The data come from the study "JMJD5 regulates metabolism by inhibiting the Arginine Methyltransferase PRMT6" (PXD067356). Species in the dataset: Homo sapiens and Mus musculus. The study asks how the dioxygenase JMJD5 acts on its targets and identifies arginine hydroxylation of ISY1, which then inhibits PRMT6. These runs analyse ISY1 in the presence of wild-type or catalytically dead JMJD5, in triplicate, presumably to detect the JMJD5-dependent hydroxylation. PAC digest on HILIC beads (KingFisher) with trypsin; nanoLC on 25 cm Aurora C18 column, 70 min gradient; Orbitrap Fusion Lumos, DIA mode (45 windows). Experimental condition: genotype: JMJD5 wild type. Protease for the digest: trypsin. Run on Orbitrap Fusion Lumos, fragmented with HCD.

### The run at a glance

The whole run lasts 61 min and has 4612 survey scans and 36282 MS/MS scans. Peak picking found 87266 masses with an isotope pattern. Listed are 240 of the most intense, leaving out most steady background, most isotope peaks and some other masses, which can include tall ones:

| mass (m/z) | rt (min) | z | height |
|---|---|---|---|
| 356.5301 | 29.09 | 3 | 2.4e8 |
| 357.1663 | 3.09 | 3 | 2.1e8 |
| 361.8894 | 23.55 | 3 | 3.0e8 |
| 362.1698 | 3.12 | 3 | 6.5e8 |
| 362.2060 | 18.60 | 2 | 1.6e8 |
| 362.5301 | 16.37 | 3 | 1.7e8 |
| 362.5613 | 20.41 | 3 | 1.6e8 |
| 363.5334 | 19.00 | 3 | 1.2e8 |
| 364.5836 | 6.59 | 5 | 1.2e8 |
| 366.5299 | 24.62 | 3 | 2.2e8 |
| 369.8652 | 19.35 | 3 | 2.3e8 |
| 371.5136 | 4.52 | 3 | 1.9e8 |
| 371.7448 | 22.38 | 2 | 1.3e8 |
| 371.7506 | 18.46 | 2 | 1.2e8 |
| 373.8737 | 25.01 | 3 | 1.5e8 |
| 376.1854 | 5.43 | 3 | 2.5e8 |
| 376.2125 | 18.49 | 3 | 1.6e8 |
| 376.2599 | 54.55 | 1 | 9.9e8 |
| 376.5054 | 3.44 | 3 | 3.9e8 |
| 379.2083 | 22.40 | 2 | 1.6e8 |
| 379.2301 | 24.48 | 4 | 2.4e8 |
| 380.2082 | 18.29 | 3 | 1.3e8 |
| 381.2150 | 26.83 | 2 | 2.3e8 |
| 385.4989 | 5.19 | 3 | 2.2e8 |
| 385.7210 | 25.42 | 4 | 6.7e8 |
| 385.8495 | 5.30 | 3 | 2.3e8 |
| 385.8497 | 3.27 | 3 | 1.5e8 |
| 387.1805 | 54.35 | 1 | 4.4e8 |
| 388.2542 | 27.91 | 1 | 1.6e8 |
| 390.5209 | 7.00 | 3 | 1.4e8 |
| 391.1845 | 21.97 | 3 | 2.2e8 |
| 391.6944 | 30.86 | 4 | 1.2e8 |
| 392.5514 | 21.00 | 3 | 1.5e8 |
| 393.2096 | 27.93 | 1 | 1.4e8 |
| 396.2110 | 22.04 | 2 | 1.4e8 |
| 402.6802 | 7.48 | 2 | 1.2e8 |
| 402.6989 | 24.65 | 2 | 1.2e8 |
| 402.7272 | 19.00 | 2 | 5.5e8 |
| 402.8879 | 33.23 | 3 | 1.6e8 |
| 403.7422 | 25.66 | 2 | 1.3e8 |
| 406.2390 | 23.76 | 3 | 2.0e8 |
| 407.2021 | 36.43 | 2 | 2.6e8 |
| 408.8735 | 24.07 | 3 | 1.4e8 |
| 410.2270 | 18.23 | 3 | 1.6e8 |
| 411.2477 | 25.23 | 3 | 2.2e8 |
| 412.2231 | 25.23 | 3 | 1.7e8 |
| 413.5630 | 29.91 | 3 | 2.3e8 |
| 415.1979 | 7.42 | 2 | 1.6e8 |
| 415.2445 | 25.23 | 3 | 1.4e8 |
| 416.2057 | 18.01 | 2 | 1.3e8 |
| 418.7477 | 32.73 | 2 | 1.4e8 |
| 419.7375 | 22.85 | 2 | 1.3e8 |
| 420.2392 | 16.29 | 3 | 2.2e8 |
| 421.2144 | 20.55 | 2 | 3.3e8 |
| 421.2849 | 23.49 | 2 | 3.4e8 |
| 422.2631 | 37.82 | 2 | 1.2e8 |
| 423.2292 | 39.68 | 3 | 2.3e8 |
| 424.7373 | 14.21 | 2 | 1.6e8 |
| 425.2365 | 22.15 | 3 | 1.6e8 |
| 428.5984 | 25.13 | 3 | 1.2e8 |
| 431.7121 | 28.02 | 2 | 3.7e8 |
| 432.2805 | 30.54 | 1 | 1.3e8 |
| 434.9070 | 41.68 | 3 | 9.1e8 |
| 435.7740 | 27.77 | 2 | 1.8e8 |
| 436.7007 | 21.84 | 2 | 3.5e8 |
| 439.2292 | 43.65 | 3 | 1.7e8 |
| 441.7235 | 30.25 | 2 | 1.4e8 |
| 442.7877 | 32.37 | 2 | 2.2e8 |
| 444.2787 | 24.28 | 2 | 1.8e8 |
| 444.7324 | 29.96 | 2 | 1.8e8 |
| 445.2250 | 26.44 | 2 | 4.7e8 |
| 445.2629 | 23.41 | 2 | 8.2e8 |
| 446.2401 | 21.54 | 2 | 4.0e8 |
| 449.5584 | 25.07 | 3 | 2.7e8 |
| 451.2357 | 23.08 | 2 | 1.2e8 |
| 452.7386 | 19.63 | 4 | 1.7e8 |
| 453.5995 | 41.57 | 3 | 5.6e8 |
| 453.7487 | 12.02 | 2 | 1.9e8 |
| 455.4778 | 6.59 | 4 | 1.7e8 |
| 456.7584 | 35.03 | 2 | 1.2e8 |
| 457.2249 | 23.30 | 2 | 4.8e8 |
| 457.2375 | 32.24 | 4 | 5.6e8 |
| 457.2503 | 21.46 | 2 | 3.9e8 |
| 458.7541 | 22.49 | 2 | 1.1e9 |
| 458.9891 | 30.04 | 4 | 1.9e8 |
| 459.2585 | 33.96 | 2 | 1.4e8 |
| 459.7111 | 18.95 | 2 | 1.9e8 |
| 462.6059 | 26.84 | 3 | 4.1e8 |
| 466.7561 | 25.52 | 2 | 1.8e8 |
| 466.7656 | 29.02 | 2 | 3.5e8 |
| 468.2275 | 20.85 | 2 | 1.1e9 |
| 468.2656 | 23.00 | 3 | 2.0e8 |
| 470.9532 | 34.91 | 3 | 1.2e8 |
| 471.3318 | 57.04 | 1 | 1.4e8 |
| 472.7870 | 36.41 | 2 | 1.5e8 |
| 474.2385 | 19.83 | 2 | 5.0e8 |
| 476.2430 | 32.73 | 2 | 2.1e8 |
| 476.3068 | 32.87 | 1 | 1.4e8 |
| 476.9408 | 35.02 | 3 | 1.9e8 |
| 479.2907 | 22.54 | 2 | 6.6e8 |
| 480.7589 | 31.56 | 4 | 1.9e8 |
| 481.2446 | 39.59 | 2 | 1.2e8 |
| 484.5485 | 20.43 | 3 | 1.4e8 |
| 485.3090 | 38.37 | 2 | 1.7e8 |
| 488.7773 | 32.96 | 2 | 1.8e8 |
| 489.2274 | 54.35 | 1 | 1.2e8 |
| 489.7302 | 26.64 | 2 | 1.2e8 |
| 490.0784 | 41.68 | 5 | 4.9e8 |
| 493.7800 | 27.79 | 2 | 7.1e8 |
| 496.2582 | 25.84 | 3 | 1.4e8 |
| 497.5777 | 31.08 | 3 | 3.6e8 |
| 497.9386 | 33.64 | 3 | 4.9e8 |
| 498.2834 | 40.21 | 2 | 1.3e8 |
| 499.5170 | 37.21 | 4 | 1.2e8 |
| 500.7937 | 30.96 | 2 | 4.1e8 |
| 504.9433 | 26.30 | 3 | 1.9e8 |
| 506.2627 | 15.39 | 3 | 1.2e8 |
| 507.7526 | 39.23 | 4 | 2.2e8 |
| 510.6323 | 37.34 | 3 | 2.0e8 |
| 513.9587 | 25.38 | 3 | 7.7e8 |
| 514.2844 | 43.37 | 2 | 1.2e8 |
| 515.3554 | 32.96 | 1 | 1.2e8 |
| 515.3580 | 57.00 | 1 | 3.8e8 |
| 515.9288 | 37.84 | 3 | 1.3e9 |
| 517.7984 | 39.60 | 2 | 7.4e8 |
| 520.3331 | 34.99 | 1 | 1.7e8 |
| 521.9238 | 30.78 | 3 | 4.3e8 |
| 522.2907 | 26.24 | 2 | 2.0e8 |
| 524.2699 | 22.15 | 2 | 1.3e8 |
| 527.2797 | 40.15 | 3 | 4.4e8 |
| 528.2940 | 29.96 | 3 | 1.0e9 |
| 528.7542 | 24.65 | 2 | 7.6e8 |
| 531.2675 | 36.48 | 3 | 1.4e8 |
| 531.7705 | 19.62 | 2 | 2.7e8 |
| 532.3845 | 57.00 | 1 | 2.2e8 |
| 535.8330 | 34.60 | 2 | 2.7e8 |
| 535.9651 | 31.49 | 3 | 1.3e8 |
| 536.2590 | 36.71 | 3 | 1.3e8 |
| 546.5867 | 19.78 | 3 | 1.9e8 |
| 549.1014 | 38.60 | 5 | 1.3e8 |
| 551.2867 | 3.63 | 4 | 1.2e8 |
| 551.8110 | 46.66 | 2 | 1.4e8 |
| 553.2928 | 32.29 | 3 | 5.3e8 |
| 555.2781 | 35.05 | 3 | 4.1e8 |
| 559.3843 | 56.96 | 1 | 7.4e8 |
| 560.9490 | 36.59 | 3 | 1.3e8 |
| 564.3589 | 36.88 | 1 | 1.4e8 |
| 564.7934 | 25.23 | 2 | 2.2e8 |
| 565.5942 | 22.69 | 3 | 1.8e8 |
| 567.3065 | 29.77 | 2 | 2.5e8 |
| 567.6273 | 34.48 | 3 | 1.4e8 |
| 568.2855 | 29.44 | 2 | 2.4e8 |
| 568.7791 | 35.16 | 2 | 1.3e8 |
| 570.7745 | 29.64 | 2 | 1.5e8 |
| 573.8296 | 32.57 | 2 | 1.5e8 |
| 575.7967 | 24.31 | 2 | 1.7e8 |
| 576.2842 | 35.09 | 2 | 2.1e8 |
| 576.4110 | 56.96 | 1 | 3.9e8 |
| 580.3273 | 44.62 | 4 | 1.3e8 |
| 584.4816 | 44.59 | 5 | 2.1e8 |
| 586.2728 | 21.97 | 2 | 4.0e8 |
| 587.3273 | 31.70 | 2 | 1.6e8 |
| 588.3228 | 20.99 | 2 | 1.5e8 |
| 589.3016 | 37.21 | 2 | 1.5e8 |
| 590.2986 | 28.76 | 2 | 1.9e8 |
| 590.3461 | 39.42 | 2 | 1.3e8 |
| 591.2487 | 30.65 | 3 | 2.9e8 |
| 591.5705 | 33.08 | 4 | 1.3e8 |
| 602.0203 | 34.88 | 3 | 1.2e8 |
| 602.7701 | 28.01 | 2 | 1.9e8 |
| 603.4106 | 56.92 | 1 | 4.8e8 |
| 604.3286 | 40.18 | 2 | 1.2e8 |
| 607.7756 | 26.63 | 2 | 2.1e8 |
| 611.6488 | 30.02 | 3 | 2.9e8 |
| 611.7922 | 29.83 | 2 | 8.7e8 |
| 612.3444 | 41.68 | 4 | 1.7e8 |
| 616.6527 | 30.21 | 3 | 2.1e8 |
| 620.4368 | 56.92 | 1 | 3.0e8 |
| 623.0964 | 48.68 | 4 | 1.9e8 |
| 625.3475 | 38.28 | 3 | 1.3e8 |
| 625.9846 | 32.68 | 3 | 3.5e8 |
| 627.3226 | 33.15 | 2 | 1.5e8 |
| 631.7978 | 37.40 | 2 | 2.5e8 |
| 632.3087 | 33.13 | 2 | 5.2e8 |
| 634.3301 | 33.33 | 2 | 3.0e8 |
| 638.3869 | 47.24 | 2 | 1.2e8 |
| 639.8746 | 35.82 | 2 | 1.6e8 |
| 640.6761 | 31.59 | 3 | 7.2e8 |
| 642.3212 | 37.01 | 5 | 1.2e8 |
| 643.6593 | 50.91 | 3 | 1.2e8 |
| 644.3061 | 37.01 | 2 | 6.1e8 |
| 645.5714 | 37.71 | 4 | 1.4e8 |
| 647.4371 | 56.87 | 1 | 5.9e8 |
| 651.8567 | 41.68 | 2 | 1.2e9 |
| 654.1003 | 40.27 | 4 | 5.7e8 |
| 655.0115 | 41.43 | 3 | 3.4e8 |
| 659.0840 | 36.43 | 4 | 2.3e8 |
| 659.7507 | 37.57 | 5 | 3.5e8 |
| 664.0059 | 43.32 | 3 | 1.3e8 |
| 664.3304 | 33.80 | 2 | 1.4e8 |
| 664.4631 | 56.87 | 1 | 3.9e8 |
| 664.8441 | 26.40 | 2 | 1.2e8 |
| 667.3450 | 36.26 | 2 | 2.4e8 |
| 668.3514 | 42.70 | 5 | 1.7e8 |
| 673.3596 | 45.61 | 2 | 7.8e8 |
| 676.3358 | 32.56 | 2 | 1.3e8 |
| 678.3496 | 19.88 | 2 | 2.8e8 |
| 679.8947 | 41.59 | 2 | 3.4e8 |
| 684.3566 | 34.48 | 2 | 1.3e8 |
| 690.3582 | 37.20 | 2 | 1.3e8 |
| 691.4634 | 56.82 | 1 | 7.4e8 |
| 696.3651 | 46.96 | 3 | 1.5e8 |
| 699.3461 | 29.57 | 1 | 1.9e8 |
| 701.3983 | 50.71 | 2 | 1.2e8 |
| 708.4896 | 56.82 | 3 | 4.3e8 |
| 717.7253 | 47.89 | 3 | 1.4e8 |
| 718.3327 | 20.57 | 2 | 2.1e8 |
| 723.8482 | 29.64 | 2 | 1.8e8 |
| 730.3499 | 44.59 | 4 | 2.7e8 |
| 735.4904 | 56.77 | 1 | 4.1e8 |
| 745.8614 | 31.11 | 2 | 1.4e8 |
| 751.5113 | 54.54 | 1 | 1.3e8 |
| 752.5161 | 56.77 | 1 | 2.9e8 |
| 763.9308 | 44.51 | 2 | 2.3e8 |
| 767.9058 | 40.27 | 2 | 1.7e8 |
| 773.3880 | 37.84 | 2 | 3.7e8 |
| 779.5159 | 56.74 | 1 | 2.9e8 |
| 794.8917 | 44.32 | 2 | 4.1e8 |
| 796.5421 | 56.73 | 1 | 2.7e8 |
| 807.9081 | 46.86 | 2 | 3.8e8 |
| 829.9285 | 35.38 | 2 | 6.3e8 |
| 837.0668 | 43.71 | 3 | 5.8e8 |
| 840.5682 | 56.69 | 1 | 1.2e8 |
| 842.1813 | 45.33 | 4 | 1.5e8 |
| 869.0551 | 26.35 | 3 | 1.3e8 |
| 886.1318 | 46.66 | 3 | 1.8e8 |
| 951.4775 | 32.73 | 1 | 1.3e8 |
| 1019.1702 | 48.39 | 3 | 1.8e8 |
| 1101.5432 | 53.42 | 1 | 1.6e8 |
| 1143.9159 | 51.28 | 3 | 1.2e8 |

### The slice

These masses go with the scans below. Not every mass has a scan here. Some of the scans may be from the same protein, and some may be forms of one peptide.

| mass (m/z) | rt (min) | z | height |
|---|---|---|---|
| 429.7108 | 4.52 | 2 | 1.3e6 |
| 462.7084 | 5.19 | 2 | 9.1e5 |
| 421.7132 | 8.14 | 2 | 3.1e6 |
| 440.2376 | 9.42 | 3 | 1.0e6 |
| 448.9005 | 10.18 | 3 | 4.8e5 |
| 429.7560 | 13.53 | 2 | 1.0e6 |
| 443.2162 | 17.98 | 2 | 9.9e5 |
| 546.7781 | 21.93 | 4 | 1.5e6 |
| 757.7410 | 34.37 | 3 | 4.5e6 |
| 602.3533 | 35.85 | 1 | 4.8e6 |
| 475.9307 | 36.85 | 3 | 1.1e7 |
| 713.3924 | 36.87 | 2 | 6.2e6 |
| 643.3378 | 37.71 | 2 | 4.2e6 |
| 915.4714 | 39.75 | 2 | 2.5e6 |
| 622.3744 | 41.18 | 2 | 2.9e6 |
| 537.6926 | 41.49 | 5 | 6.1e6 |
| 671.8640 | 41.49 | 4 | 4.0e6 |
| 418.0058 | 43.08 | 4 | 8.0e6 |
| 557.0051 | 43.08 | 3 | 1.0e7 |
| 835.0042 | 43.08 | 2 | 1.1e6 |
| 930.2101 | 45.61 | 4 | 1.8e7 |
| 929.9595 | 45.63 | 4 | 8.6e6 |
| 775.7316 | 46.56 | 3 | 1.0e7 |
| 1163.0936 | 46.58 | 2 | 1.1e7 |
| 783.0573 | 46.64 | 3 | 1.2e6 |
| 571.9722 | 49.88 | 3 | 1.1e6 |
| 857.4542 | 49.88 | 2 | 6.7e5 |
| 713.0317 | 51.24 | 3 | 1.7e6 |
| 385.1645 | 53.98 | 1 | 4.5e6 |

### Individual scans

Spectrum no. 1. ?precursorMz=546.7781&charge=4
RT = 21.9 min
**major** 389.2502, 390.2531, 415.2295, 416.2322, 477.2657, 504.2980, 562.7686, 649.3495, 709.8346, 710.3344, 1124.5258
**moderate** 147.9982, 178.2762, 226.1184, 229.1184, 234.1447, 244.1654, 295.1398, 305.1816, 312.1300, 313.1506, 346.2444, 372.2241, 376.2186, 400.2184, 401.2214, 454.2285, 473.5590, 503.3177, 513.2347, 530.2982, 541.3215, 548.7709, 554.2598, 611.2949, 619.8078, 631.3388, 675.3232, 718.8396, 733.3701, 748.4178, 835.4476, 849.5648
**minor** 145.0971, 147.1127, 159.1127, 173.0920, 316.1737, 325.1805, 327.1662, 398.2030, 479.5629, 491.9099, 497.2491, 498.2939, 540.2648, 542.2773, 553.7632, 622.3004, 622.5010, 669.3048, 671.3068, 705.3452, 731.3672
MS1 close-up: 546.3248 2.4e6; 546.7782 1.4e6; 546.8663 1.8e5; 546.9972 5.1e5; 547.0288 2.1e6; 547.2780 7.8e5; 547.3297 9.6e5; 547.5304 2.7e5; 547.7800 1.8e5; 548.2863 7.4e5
Peptide matches:
#1 SSHGSSKPQEVPQSVTATAASK, very high
Annotated peaks: y1 (147.1127), y2 (234.1447), y3 (305.1816), y4 (376.2186), y5 (477.2657), y7 (649.3495), y7^2+ (325.1805), y8 (748.4178), y9 (835.4476), b3 (312.1300), b7 (671.3068), b10^2+ (513.2347), b11 (1124.5258), b11^2+ (562.7686), b12^2+ (611.2949), b13^2+ (675.3232), b14^2+ (718.8396), b14^3+ (479.5629), y7-H2O (631.3388), y7-H2O^2+ (316.1737), b11-H2O^2+ (553.7632), b11-NH3^2+ (554.2598), b14-H2O^2+ (709.8346), precursor-H2O^4+ (542.2773), int. TA-CO (145.0971), int. TA (173.0920), int. PQ (226.1184), int. EV (229.1184), int. PQS-H2O (295.1398), int. PQS (313.1506), int. SSKP (400.2184), int. PQEV (454.2285), b14-H2O^2+ 13C (710.3344)

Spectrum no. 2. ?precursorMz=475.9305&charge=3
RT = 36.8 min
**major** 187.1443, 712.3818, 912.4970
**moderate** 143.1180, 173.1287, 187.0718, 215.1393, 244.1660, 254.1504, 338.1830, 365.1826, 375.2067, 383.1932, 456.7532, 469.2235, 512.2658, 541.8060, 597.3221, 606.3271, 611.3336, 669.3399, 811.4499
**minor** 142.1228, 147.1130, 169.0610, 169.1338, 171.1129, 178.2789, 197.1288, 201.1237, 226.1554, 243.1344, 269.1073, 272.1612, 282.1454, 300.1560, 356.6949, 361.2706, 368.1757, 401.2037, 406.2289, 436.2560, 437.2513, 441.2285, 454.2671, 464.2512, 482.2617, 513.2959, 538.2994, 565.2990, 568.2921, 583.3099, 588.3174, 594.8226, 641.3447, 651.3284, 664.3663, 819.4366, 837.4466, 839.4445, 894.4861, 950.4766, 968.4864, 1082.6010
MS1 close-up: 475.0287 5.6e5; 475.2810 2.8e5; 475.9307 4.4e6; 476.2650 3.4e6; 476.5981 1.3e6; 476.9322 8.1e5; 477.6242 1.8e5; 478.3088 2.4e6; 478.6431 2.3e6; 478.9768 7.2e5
Peptide matches:
#1 TIEGITVTVHMPK, very high
Annotated peaks: y1 (147.1130), y2 (244.1660), y3 (375.2067), y4 (512.2658), y5 (611.3336), y6 (712.3818), y6^2+ (356.6949), y7 (811.4499), y7^2+ (406.2289), y8 (912.4970), y8^2+ (456.7532), y9^2+ (513.2959), y10 (1082.6010), y10^2+ (541.8060), y11^2+ (606.3271), b2 (215.1393), b4 (401.2037), y2-H2O (226.1554), y8-H2O (894.4861), b2-H2O (197.1288), b4-H2O (383.1932), b6-H2O (597.3221), a2 (187.1443), int. GI-CO (143.1180), int. EG-H2O (169.0610), int. GI (171.1129), int. TV-CO (173.1287), int. EG (187.0718), int. TV (201.1237), int. IE (243.1344), int. GIT-H2O (254.1504), int. HM (269.1073), int. GIT (272.1612), int. IEG-H2O (282.1454), int. IEG (300.1560), int. TVH (338.1830), int. VHM (368.1757), int. VTVH (437.2513), int. TVHM (469.2235)

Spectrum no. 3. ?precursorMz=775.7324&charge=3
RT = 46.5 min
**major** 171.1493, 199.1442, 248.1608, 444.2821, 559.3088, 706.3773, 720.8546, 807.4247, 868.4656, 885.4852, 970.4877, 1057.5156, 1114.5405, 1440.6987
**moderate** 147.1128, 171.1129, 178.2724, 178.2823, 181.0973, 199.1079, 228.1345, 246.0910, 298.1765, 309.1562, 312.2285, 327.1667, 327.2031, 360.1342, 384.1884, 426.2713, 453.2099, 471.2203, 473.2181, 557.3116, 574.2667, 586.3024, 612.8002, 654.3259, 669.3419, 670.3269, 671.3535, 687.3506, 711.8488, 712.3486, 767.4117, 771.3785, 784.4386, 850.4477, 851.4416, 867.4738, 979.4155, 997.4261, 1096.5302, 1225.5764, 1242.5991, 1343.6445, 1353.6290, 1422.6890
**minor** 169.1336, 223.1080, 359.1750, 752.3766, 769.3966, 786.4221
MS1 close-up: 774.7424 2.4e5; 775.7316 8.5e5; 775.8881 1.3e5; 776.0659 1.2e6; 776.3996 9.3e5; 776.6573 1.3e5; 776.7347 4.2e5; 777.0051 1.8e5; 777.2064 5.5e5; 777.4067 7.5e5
Peptide matches:
#1 VVLNMNLTPTQGSYTFDPVTK, very high
Annotated peaks: y1 (147.1128), y2 (248.1608), y4 (444.2821), y5 (559.3088), y6 (706.3773), y7 (807.4247), y8 (970.4877), y9 (1057.5156), y10 (1114.5405), y11 (1242.5991), y12 (1343.6445), y13 (1440.6987), y13^2+ (720.8546), y14^2+ (771.3785), b2 (199.1442), b3 (312.2285), b4 (426.2713), b5 (557.3116), b6 (671.3535), b7 (784.4386), b8 (885.4852), y10-H2O (1096.5302), y11-NH3 (1225.5764), y11-H2O^2+ (612.8002), y13-H2O (1422.6890), y13-H2O^2+ (711.8488), b6-NH3 (654.3259), b7-NH3 (767.4117), b8-H2O (867.4738), b8-NH3 (868.4656), a2 (171.1493), int. TP-CO (171.1129), int. TP-H2O (181.0973), int. TP (199.1079), int. LN (228.1345), int. NM (246.0910), int. PVT (298.1765), int. PTQ-H2O (309.1562), int. PTQ (327.1667), int. VLN (327.2031), int. LNM (359.1750), int. NMN (360.1342), int. PTQG (384.1884), int. PTQGS (471.2203), int. LNMN (473.2181), y13-H2O^2+ 13C (712.3486)

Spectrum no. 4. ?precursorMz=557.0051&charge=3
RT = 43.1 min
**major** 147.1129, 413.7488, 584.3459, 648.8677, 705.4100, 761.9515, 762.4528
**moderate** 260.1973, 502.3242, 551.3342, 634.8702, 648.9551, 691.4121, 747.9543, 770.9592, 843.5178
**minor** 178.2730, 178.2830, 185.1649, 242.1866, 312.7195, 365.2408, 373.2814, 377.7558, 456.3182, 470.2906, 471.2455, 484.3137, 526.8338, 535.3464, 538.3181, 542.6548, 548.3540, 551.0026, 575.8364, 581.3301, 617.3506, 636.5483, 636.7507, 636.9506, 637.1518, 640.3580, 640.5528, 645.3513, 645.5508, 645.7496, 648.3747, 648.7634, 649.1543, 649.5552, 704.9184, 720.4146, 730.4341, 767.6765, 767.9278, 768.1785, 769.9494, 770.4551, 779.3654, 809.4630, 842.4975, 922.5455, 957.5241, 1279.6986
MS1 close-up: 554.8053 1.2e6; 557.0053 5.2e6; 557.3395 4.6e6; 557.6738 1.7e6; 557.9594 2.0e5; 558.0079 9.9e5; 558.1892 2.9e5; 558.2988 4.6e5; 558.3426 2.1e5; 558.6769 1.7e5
Peptide matches:
#1 IVRVRSDLLDELIK, very high
Annotated peaks: y1 (147.1129), y2 (260.1973), y3 (373.2814), y4 (502.3242), y5 (617.3506), y6 (730.4341), y7 (843.5178), b5^2+ (312.7195), b7^2+ (413.7488), b8^2+ (470.2906), b9^2+ (526.8338), b10^2+ (584.3459), b11^2+ (648.8677), b12^2+ (705.4100), b13^2+ (761.9515), y2-H2O (242.1866), y4-H2O (484.3137), y12-NH3^2+ (720.4146), y13-NH3^2+ (769.9494), b7-NH3 (809.4630), b8-NH3 (922.5455), b10-NH3^2+ (575.8364), b11-NH3 (1279.6986), b11-NH3^2+ (640.3580), a2 (185.1649), precursor-H2O^3+ (551.0026), precursor-NH3^3+ (551.3342), int. LLDE (471.2455), b13^2+ 13C (762.4528), y13-NH3^2+ 13C (770.4551), y13-NH3^2+ 13C2 (770.9592)

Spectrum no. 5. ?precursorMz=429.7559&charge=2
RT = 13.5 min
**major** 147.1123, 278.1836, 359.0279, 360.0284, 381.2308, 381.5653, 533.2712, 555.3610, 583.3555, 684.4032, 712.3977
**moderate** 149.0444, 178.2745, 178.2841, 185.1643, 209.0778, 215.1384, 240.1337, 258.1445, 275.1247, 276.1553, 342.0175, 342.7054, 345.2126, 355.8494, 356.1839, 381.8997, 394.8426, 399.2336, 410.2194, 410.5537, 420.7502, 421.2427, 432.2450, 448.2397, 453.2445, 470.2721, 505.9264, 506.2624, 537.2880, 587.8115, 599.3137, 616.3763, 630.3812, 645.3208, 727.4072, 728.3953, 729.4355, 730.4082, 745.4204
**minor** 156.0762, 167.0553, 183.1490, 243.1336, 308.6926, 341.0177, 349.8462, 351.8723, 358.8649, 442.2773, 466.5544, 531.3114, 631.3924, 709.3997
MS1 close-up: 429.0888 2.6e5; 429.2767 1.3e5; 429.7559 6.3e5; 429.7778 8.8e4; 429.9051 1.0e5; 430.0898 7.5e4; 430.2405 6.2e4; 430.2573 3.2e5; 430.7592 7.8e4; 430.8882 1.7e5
Peptide matches:
#1 LERALEK, high
Annotated peaks: y1 (147.1123), y2 (276.1553), y5 (616.3763), y5^2+ (308.6926), y6 (745.4204), b2 (243.1336), b3 (399.2336), b4 (470.2721), b5 (583.3555), b6 (712.3977), y2-H2O (258.1445), y6-H2O (727.4072), y6-NH3 (728.3953), b4-NH3 (453.2445), a2 (215.1384), a4 (442.2773), a5 (555.3610), a6 (684.4032), precursor-H2O^2+ (420.7502), precursor-NH3^2+ (421.2427)
Likely also present: KVVVSPTK, charge 2, m/z 429.28; its peaks: y3 (345.2126), y4 (432.2450), y5 (531.3114), y6 (630.3812)

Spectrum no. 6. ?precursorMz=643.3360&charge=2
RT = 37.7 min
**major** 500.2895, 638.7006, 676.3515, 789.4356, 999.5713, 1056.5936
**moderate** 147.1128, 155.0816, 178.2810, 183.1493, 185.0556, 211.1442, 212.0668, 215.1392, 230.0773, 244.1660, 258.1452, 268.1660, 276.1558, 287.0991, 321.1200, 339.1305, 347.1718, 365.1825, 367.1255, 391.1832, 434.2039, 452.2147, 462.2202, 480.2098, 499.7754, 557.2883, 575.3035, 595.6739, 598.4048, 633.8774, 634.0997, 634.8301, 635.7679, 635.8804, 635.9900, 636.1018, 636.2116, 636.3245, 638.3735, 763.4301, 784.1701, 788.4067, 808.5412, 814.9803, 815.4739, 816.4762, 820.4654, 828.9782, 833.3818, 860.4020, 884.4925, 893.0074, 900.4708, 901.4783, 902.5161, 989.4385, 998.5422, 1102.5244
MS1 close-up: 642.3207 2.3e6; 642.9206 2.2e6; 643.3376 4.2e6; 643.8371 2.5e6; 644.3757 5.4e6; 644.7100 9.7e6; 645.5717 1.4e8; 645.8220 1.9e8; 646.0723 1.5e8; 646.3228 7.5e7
Peptide matches:
#1 DNGPLITLADEK, very high
Annotated peaks: y1 (147.1128), y2 (276.1558), y3 (391.1832), y4 (462.2202), y5 (575.3035), y6 (676.3515), y7 (789.4356), y8 (902.5161), y9 (999.5713), y9^2+ (500.2895), y10 (1056.5936), b2 (230.0773), b3 (287.0991), y2-H2O (258.1452), y5-H2O (557.2883), b2-H2O (212.0668), b4-NH3 (367.1255), b5-NH3 (480.2098), int. GP (155.0816), int. PL-CO (183.1493), int. PL (211.1442), int. IT (215.1392), int. GPL (268.1660)

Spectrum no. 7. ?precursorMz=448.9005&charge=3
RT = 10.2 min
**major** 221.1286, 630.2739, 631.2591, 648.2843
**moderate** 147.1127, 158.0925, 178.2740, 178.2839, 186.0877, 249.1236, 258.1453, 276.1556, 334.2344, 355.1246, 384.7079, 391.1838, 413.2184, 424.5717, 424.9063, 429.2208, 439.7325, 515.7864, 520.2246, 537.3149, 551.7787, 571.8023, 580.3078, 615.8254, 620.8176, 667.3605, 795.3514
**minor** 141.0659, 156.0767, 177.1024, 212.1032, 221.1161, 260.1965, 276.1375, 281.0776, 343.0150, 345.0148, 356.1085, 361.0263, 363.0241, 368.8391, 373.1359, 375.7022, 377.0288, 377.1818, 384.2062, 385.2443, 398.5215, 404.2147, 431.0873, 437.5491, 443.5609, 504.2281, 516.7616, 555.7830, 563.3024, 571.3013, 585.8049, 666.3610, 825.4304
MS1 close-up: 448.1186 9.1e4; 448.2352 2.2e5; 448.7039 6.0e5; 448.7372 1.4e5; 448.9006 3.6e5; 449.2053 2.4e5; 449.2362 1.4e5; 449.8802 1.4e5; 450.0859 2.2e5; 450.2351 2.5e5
Peptide matches:
#1 NAEAERERELK, moderate
Annotated peaks: y1 (147.1127), y2 (260.1965), y8^2+ (515.7864), y9^2+ (580.3078), y10^2+ (615.8254), b2 (186.0877), y9-H2O^2+ (571.3013), a2 (158.0925)
Likely also present: TFQEDEK, charge 2, m/z 448.70; its peaks: b2 (249.1236), y2 (276.1556), b3 (377.1818), y3 (391.1838), y4 (520.2246), y5 (648.2843), y6 (795.3514)

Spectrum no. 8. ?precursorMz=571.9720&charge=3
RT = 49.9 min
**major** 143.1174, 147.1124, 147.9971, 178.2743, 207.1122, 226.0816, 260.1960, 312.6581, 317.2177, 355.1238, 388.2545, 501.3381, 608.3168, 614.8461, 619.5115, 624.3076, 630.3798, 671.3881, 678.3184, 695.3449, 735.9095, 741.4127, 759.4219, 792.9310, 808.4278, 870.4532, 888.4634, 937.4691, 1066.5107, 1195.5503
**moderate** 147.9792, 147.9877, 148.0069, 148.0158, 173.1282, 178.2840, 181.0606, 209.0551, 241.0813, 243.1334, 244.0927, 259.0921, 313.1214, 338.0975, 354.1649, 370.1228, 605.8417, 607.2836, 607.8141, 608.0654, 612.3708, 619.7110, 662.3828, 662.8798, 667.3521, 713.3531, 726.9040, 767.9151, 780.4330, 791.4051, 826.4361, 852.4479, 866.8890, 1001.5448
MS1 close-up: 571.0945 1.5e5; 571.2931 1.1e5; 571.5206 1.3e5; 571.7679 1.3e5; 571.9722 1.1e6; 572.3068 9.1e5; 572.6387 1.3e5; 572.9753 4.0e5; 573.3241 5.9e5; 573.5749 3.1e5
Peptide matches:
#1 ENELRALEEELAGLK, very high
Annotated peaks: y1 (147.1124), y2 (260.1960), y3 (317.2177), y4 (388.2545), y5 (501.3381), y6 (630.3798), y7 (759.4219), y8 (888.4634), y9 (1001.5448), y11^2+ (614.8461), y12^2+ (671.3881), y13^2+ (735.9095), y14^2+ (792.9310), b2 (244.0927), b6 (713.3531), b7 (826.4361), b10^2+ (607.2836), y6-H2O (612.3708), y7-H2O (741.4127), y8-H2O (870.4532), y11-H2O^2+ (605.8417), y12-H2O^2+ (662.3828), y12-NH3^2+ (662.8798), y13-H2O^2+ (726.9040), b2-H2O (226.0816), b3-H2O (355.1238), b5-H2O (624.3076), b5-H2O^2+ (312.6581), b6-H2O (695.3449), b7-H2O (808.4278), b8-H2O (937.4691), b9-H2O (1066.5107), b10-H2O (1195.5503), int. EE-H2O (241.0813), int. EL (243.1334), int. EE (259.0921)

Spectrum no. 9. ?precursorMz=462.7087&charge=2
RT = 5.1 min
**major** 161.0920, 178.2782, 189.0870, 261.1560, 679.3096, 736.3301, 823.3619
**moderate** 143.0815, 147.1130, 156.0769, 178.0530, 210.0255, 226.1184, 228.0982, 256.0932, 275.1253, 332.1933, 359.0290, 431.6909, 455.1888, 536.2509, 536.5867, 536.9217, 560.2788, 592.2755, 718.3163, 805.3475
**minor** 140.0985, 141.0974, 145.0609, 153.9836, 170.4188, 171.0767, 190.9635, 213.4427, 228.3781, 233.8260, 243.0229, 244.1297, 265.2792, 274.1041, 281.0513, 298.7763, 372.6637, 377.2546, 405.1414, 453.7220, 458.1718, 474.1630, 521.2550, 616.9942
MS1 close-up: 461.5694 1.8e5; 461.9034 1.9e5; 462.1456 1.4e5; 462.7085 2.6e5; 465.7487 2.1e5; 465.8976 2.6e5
Peptide matches:
#1 TSGSEMANK, very high
Annotated peaks: y1 (147.1130), y2 (261.1560), y3 (332.1933), y5 (592.2755), y6 (679.3096), y7 (736.3301), y8 (823.3619), b2 (189.0870), y2-NH3 (244.1297), y7-H2O (718.3163), y8-H2O (805.3475), b2-H2O (171.0767), b3-H2O (228.0982), a2 (161.0920), int. SG (145.0609), int. GSE-H2O (256.0932), int. GSE (274.1041), int. GSEM (405.1414)

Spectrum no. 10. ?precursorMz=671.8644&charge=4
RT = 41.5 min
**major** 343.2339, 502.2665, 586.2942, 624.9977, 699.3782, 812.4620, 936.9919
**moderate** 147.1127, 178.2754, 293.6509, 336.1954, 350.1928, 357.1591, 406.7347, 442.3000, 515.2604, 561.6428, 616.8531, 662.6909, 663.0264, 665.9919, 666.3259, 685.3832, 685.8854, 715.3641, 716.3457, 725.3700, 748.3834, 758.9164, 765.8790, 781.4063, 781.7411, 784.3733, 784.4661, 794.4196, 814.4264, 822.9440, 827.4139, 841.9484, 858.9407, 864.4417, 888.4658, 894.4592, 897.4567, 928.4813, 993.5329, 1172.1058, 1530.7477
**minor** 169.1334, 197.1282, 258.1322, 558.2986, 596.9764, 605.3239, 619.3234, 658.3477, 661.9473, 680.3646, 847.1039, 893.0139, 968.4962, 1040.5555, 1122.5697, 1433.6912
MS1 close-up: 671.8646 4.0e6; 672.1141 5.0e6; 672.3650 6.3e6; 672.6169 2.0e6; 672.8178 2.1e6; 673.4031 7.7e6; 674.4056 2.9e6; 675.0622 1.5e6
Peptide matches:
#1 RETQAILPMQFHSFDRSVVVPVK, very high
Annotated peaks: y1 (147.1127), y3 (343.2339), y4 (442.3000), y11^2+ (616.8531), y12^2+ (685.3832), y13^2+ (758.9164), y14^2+ (822.9440), y15^2+ (888.4658), y16^2+ (936.9919), y16^3+ (624.9977), y17^2+ (993.5329), y17^3+ (662.6909), b4 (515.2604), b4^2+ (258.1322), b5 (586.2942), b5^2+ (293.6509), b6 (699.3782), b6^2+ (350.1928), b7 (812.4620), b7^2+ (406.7347), b9 (1040.5555), b11^2+ (658.3477), b18^3+ (715.3641), b19^3+ (748.3834), b20^3+ (781.4063), y14-NH3^2+ (814.4264), y16-NH3^2+ (928.4813), a5 (558.2986), a7 (784.4661), int. VP-CO (169.1334), int. VP (197.1282), int. PMQ (357.1591), y17^3+ 13C (663.0264), y12^2+ 13C (685.8854), b20^3+ 13C (781.7411)

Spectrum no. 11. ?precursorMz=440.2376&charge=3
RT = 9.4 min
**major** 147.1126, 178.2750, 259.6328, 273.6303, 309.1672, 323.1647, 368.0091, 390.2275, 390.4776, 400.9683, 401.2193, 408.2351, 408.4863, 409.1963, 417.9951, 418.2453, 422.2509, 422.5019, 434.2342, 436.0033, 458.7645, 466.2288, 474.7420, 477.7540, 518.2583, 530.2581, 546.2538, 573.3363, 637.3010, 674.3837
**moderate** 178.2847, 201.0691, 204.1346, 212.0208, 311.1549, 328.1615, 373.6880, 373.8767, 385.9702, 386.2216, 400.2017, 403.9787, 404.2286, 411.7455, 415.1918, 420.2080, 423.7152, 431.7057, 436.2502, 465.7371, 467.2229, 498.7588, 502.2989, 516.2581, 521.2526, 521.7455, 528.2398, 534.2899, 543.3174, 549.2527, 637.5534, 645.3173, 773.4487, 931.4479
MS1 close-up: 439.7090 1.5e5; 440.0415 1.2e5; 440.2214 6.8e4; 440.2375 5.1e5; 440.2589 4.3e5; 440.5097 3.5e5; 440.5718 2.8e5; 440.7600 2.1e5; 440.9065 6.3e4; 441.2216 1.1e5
Peptide matches:
#1 HRDHVTANQLK, very high
Annotated peaks: y1 (147.1126), y4 (502.2989), y5 (573.3363), y6 (674.3837), y7 (773.4487), b3 (409.1963), b4 (546.2538), b4^2+ (273.6303), b5 (645.3173), b5^2+ (323.1647), b6^2+ (373.6880), b8 (931.4479), b8^2+ (466.2288), b9^2+ (530.2581), b4-H2O (528.2398), b7-H2O^2+ (400.2017), b9-H2O^2+ (521.2526), b9-NH3^2+ (521.7455), a4 (518.2583), precursor-H2O^3+ (434.2342), int. TANQ (415.1918)

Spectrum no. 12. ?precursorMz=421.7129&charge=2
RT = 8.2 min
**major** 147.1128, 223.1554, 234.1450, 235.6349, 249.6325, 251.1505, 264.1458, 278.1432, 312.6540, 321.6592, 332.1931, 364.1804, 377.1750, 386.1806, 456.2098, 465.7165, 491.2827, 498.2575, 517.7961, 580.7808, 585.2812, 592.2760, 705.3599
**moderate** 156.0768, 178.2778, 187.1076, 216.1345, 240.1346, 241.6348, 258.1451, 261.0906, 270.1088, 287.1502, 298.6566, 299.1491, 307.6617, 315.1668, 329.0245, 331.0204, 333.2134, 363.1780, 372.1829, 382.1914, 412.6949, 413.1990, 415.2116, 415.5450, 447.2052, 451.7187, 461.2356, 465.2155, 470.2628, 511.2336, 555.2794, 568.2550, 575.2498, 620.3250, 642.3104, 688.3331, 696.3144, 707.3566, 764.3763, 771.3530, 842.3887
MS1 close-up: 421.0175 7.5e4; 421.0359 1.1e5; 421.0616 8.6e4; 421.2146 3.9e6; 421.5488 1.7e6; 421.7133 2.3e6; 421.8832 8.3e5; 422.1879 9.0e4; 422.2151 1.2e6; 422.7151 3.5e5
Peptide matches:
#1 HLMEGQK, very high
Annotated peaks: y1 (147.1128), y3 (332.1931), y4 (461.2356), y5 (592.2760), y6 (705.3599), b2 (251.1505), b3 (382.1914), b4 (511.2336), b5 (568.2550), b6 (696.3144), y2-NH3 (258.1451), y3-NH3 (315.1668), y5-NH3 (575.2498), y6-NH3 (688.3331), b3-H2O (364.1804), a2 (223.1554), precursor-NH3^2+ (413.1990)
Likely also present: FRGHGSEASVSK, charge 3, m/z 421.21; its peaks: y2 (234.1450), y3 (333.2134), y5 (491.2827), b4 (498.2575), b5 (555.2794), y6 (620.3250), b6 (642.3104), y7 (707.3566), y8 (764.3763), b7 (771.3530), b8 (842.3887)

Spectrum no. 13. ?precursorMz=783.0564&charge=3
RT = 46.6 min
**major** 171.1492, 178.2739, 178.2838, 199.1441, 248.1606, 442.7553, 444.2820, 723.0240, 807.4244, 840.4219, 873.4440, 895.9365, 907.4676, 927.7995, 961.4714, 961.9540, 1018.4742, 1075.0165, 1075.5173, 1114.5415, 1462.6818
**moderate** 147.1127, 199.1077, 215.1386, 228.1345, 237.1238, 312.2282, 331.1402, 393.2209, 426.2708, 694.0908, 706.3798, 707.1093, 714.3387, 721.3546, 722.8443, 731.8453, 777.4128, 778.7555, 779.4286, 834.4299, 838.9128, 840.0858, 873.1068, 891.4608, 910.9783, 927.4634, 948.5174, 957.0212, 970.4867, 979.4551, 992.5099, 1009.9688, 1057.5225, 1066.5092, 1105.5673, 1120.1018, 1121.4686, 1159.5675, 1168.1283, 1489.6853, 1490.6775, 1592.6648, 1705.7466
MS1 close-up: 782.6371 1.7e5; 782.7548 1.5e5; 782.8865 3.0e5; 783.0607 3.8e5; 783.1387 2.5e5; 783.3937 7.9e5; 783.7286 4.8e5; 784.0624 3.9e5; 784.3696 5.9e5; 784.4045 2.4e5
Peptide matches: unidentified

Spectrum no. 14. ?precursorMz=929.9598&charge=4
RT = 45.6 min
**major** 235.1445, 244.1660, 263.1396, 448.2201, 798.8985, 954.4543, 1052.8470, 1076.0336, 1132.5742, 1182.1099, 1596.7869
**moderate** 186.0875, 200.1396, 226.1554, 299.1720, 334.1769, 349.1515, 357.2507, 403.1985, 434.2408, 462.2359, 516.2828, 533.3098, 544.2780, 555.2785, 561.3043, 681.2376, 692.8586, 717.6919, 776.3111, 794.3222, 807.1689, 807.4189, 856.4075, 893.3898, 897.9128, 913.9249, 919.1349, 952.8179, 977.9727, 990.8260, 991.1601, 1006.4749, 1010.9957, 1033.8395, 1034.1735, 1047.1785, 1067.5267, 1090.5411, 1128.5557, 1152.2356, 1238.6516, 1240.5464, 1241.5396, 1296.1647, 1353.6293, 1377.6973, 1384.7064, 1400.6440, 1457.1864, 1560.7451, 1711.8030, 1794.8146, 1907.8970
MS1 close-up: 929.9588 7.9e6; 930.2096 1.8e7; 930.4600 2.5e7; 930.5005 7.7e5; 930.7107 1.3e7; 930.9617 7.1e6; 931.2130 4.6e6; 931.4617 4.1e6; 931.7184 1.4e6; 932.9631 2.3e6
Peptide matches:
#1 VYANIGEDTYDIVIPVKDDPDEGEARLENEIPK, very high
Annotated peaks: y2 (244.1660), y3 (357.2507), y12 (1384.7064), y12^2+ (692.8586), y12^3+ (462.2359), y14 (1596.7869), y14^2+ (798.8985), y15 (1711.8030), y15^2+ (856.4075), y16^2+ (913.9249), y17^2+ (977.9727), y19^2+ (1076.0336), y19^3+ (717.6919), y20^2+ (1132.5742), y21^2+ (1182.1099), y22^2+ (1238.6516), y23^2+ (1296.1647), y24^2+ (1377.6973), y26^3+ (990.8260), y27^3+ (1033.8395), y28^3+ (1052.8470), y29^3+ (1090.5411), y30^3+ (1128.5557), y31^3+ (1152.2356), b2 (263.1396), b3 (334.1769), b4 (448.2201), b5 (561.3043), b11 (1241.5396), y2-H2O (226.1554), y19-NH3^2+ (1067.5267), b5-NH3 (544.2780), a2 (235.1445), a5 (533.3098), int. AN (186.0875), int. ANI (299.1720), int. YAN (349.1515), int. PVKDD (555.2785), y26^3+ 13C (991.1601), y27^3+ 13C (1034.1735)

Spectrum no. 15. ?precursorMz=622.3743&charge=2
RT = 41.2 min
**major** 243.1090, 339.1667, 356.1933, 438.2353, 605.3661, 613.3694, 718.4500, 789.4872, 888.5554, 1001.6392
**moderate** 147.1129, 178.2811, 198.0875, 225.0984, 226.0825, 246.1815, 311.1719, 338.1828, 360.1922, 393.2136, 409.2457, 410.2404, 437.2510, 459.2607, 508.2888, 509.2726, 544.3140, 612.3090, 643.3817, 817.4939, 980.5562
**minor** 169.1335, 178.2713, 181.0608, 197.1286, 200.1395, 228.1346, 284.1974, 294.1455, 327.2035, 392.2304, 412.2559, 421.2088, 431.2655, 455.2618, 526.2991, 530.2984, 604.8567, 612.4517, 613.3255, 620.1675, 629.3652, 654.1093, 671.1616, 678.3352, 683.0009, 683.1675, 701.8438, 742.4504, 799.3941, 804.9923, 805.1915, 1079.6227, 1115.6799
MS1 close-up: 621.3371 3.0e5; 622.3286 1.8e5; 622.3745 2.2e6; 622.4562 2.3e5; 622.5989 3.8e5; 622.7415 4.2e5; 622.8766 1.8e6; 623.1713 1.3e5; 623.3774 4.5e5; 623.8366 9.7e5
Peptide matches:
#1 QNLVAIPVYVK, very high
Annotated peaks: y1 (147.1129), y2 (246.1815), y3 (409.2457), y5 (605.3661), y6 (718.4500), y7 (789.4872), y8 (888.5554), y9 (1001.6392), y10 (1115.6799), b2 (243.1090), b3 (356.1933), b4 (455.2618), b5 (526.2991), b2-H2O (225.0984), b2-NH3 (226.0825), b3-H2O (338.1828), b3-NH3 (339.1667), b4-H2O (437.2510), b4-NH3 (438.2353), b5-H2O (508.2888), b5-NH3 (509.2726), b8-H2O (817.4939), b9-H2O (980.5562), b10-H2O (1079.6227), precursor-H2O^2+ (613.3694), int. PV-CO (169.1335), int. PV (197.1286), int. NL-CO (200.1395), int. NL (228.1346), int. LVA (284.1974), int. NLV (327.2035), int. PVY (360.1922), int. PVYV (459.2607)

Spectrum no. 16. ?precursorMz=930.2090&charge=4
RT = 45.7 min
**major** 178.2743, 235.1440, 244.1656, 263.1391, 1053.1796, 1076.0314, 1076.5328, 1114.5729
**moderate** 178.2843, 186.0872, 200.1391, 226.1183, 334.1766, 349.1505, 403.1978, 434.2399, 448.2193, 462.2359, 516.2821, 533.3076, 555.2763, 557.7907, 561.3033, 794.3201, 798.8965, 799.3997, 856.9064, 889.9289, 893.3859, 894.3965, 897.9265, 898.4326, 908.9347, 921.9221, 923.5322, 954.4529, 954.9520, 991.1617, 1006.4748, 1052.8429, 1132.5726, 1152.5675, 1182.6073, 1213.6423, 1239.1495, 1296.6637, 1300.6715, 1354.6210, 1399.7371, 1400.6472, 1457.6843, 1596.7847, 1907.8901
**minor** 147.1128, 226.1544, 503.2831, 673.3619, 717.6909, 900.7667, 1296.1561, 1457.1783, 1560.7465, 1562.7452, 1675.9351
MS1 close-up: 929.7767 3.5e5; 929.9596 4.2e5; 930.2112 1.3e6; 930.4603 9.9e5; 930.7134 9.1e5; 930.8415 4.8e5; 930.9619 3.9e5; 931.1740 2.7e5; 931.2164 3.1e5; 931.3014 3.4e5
Peptide matches:
#1 VYANIGEDTYDIVIPVKDDPDEGEARLEN[+0.9840]EIPK, low
#2 VYANIGEDTYDIVIPVKDDPDEGEARLENEIPK at M+1, very low
Deamidation and a 13C precursor both add about 1 Da.
Annotated peaks (top candidate): y1 (147.1128), y2 (244.1656), y14^2+ (799.3997), y15^2+ (856.9064), y19^2+ (1076.5328), y21^2+ (1182.6073), y22^2+ (1239.1495), y23^2+ (1296.6637), y26^3+ (991.1617), y28^3+ (1053.1796), y31^3+ (1152.5675), b2 (263.1391), b3 (334.1766), b4 (448.2193), b5 (561.3033), b12 (1354.6210), y2-H2O (226.1544), a2 (235.1440), a5 (533.3076), int. YAN (349.1505), int. YANI (462.2359), int. PVKDD (555.2763)

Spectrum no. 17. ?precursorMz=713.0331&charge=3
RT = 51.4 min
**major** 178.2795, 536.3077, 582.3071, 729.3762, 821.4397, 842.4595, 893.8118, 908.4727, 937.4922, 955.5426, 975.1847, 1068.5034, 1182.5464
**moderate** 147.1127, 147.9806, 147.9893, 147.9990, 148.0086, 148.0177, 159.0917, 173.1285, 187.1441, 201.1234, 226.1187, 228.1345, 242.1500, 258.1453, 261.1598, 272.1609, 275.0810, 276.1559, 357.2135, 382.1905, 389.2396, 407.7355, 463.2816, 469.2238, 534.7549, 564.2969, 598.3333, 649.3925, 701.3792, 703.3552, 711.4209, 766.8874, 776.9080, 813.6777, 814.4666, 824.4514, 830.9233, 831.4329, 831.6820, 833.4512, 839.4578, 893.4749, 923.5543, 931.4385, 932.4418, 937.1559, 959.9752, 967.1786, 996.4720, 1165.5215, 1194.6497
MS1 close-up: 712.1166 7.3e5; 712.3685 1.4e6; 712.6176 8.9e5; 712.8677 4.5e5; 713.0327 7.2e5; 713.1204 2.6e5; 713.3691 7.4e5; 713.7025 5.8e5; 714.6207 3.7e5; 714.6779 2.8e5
Peptide matches:
#1 MIHSLFLINC[+57.0215]SGDIFLEK, very high
Annotated peaks: y1 (147.1127), y2 (276.1559), y3 (389.2396), y4 (536.3077), y5 (649.3925), y7 (821.4397), y8 (908.4727), y9 (1068.5034), y9^2+ (534.7549), y10 (1182.5464), b3 (382.1905), b4 (469.2238), b5 (582.3071), b6 (729.3762), b7 (842.4595), b8 (955.5426), y2-H2O (258.1453), y10-NH3 (1165.5215), b5-H2O (564.2969), b7-H2O (824.4514), a6 (701.3792), a7 (814.4666), int. SL-CO (173.1285), int. SL (201.1234), int. IN (228.1345), int. LF (261.1598), int. NC[+57.0215] (275.0810)

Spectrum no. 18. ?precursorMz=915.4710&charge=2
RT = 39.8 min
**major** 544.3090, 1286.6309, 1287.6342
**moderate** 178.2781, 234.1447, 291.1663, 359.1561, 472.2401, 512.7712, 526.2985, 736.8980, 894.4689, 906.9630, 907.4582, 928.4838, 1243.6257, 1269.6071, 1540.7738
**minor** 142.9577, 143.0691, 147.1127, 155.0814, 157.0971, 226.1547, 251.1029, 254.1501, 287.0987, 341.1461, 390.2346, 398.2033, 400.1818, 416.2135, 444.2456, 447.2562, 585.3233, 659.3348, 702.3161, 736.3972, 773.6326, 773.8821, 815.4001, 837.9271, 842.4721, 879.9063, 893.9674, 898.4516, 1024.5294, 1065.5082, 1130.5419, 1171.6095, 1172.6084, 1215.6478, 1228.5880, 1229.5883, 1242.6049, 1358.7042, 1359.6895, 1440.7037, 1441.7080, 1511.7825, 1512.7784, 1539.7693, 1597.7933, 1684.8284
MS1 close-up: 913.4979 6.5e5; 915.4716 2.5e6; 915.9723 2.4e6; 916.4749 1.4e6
Peptide matches:
#1 [+43.0058]-ISDIITRNTNDPGVGSK, high
Annotated peaks: y1 (147.1127), y2 (234.1447), y3 (291.1663), y4 (390.2346), y5 (447.2562), y6 (544.3090), y7 (659.3348), y13 (1358.7042), y14^2+ (736.3972), b1 (157.0971), b3 (359.1561), b4 (472.2401), b5 (585.3233), b7 (842.4721), b10 (1171.6095), b11 (1286.6309), b13 (1440.7037), b14 (1539.7693), y6-H2O (526.2985), y12-NH3 (1228.5880), b3-H2O (341.1461), b11-NH3 (1269.6071), a4 (444.2456), a14 (1511.7825), precursor-NH3^2+ (906.9630), int. PG (155.0814), int. PGV (254.1501), int. PGVGS (398.2033), precursor-NH3^2+ 13C (907.4582), b10 13C (1172.6084), y12-NH3 13C (1229.5883), b11 13C (1287.6342), a14 13C (1512.7784)

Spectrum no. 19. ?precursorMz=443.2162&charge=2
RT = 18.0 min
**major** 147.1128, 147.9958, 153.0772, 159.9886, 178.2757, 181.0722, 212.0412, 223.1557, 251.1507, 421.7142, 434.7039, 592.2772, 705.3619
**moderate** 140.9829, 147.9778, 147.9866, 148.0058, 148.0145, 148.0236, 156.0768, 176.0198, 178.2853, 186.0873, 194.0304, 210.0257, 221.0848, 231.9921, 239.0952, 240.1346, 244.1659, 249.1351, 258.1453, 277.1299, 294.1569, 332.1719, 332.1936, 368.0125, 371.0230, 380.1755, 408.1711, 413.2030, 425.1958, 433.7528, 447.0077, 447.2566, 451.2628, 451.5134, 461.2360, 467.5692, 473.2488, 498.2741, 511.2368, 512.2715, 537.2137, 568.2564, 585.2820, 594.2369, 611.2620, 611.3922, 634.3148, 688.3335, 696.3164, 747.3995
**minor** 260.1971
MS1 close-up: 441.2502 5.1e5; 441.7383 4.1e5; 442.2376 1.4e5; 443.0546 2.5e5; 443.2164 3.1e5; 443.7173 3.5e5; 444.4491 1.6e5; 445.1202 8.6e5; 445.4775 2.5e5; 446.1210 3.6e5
Compared with scan 12, this peptide measures about 43.01 Da heavier. Shared peaks include that scan's y1, y3, y4, y5 and y6. Shifted by that mass: that scan's b2 to 294.1569, b3 to 425.1958, b5 to 611.2620.
Peptide matches:
#1 [+43.0058]-HLMEGQK, high
Annotated peaks: y1 (147.1128), y3 (332.1936), y4 (461.2360), y5 (592.2772), y6 (705.3619), b1 (181.0722), b2 (294.1569), b3 (425.1958), b5 (611.2620), y2-NH3 (258.1453), y6-NH3 (688.3335), a1 (153.0772), precursor-NH3^2+ (434.7039)

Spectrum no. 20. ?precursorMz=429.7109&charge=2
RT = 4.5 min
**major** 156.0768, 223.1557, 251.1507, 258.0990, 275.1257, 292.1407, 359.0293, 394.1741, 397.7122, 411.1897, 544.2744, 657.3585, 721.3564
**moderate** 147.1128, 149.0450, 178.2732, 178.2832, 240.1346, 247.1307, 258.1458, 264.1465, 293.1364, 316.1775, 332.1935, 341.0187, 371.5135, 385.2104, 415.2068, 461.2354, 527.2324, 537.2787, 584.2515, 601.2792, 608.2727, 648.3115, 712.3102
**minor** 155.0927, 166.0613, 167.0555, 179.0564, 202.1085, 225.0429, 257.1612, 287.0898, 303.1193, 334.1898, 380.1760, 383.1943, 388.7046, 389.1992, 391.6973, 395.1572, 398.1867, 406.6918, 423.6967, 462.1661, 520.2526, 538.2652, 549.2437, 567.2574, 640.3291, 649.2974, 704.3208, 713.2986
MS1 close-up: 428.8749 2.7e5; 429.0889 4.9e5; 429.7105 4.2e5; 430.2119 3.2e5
Relative to scan 12, this peptide measures about 16.00 Da heavier. Shared peaks include that scan's b2, y1, y3 and y4. Shifted by that mass: scan 12's b3 to 398.1867, b4 to 527.2324, b5 to 584.2515, b6 to 712.3102, y5 to 608.2727.
Peptide matches:
#1 HLM[+15.9949]EGQK, very high
Annotated peaks: y1 (147.1128), y3 (332.1935), y4 (461.2354), y5 (608.2727), y6 (721.3564), b2 (251.1507), b3 (398.1867), b4 (527.2324), b5 (584.2515), b6 (712.3102), y2-H2O (257.1612), y2-NH3 (258.1458), y5-CH4SO (544.2744), y6-CH4SO (657.3585), b3-CH4SO (334.1898), b3-H2O (380.1760), b5-CH4SO (520.2526), b6-CH4SO (648.3115), a2 (223.1557), precursor-CH4SO^2+ (397.7122), int. M[+15.9949]EGQ (462.1661)

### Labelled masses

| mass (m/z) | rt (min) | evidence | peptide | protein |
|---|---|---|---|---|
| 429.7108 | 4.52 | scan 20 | HLM[+15.9949]EGQK | ZBTB33 |
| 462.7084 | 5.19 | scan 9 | TSGSEMANK | ZBTB33 |
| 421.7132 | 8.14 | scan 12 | HLMEGQK | ZBTB33 |
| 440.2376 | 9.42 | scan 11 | HRDHVTANQLK | NBEA |
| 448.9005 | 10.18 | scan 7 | NAEAERERELK (uncertain) | SMC2, if the peptide is right |
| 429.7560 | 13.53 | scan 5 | LERALEK | NBEA (or a close relative) |
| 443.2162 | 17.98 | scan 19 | [+43.0058]-HLMEGQK | ZBTB33 |
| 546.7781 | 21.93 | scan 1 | SSHGSSKPQEVPQSVTATAASK | NBEA |
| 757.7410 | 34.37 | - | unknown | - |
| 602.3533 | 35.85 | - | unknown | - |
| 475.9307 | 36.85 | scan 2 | TIEGITVTVHMPK | AP3M1 |
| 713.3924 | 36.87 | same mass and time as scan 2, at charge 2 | TIEGITVTVHMPK | AP3M1 |
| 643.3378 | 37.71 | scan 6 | DNGPLITLADEK | NBEA |
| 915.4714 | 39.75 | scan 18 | [+43.0058]-ISDIITRNTNDPGVGSK | ZBTB33 |
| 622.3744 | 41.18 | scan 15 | QNLVAIPVYVK | AP3M1 (or a close relative) |
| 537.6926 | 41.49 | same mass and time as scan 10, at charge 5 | RETQAILPMQFHSFDRSVVVPVK | NBEA |
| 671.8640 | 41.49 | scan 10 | RETQAILPMQFHSFDRSVVVPVK | NBEA |
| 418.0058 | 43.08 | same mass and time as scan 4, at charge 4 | IVRVRSDLLDELIK | ZBTB33 |
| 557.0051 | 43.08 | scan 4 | IVRVRSDLLDELIK | ZBTB33 |
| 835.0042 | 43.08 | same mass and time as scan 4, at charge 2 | IVRVRSDLLDELIK | ZBTB33 |
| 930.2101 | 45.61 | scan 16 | VYANIGEDTYDIVIPVKDDPDEGEARLEN[+0.9840]EIPK (only a guess) | ZBTB33, if the peptide is right |
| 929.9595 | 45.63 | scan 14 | VYANIGEDTYDIVIPVKDDPDEGEARLENEIPK | ZBTB33 |
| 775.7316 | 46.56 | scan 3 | VVLNMNLTPTQGSYTFDPVTK | AP3M1 |
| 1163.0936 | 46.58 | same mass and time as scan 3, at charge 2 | VVLNMNLTPTQGSYTFDPVTK | AP3M1 |
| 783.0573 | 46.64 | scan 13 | unknown | - |
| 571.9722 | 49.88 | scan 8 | ENELRALEEELAGLK | SMC2 |
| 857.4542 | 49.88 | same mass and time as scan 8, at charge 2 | ENELRALEEELAGLK | SMC2 |
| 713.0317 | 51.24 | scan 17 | MIHSLFLINC[+57.0215]SGDIFLEK | AP3M1 |
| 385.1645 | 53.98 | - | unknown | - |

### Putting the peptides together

- Scans 1, 5, 6, 10 and 11: 5 peptides of Neurobeachin (NBEA, Q8NFP9). These scans cover residues 1125-1136, 1497-1518, 1774-1796, 1888-1894 and 2030-2040 of its 2946 residues. 1 of the peptides could also come from a close relative.
- Scans 2, 3, 15 and 17: 4 peptides of AP-3 complex subunit mu-1 (AP3M1, Q9Y2T2). These scans cover residues 1-18, 267-277 and 304-337 of its 418 residues. 1 of the peptides could also come from a close relative.
- Scans 4, 9, 12, 14, 18, 19 and 20: 5 peptides of Transcriptional regulator Kaiso (ZBTB33, Q86T24). These scans cover residues 90-103, 391-414 and 433-474 of its 672 residues. Scan 16 may belong here too.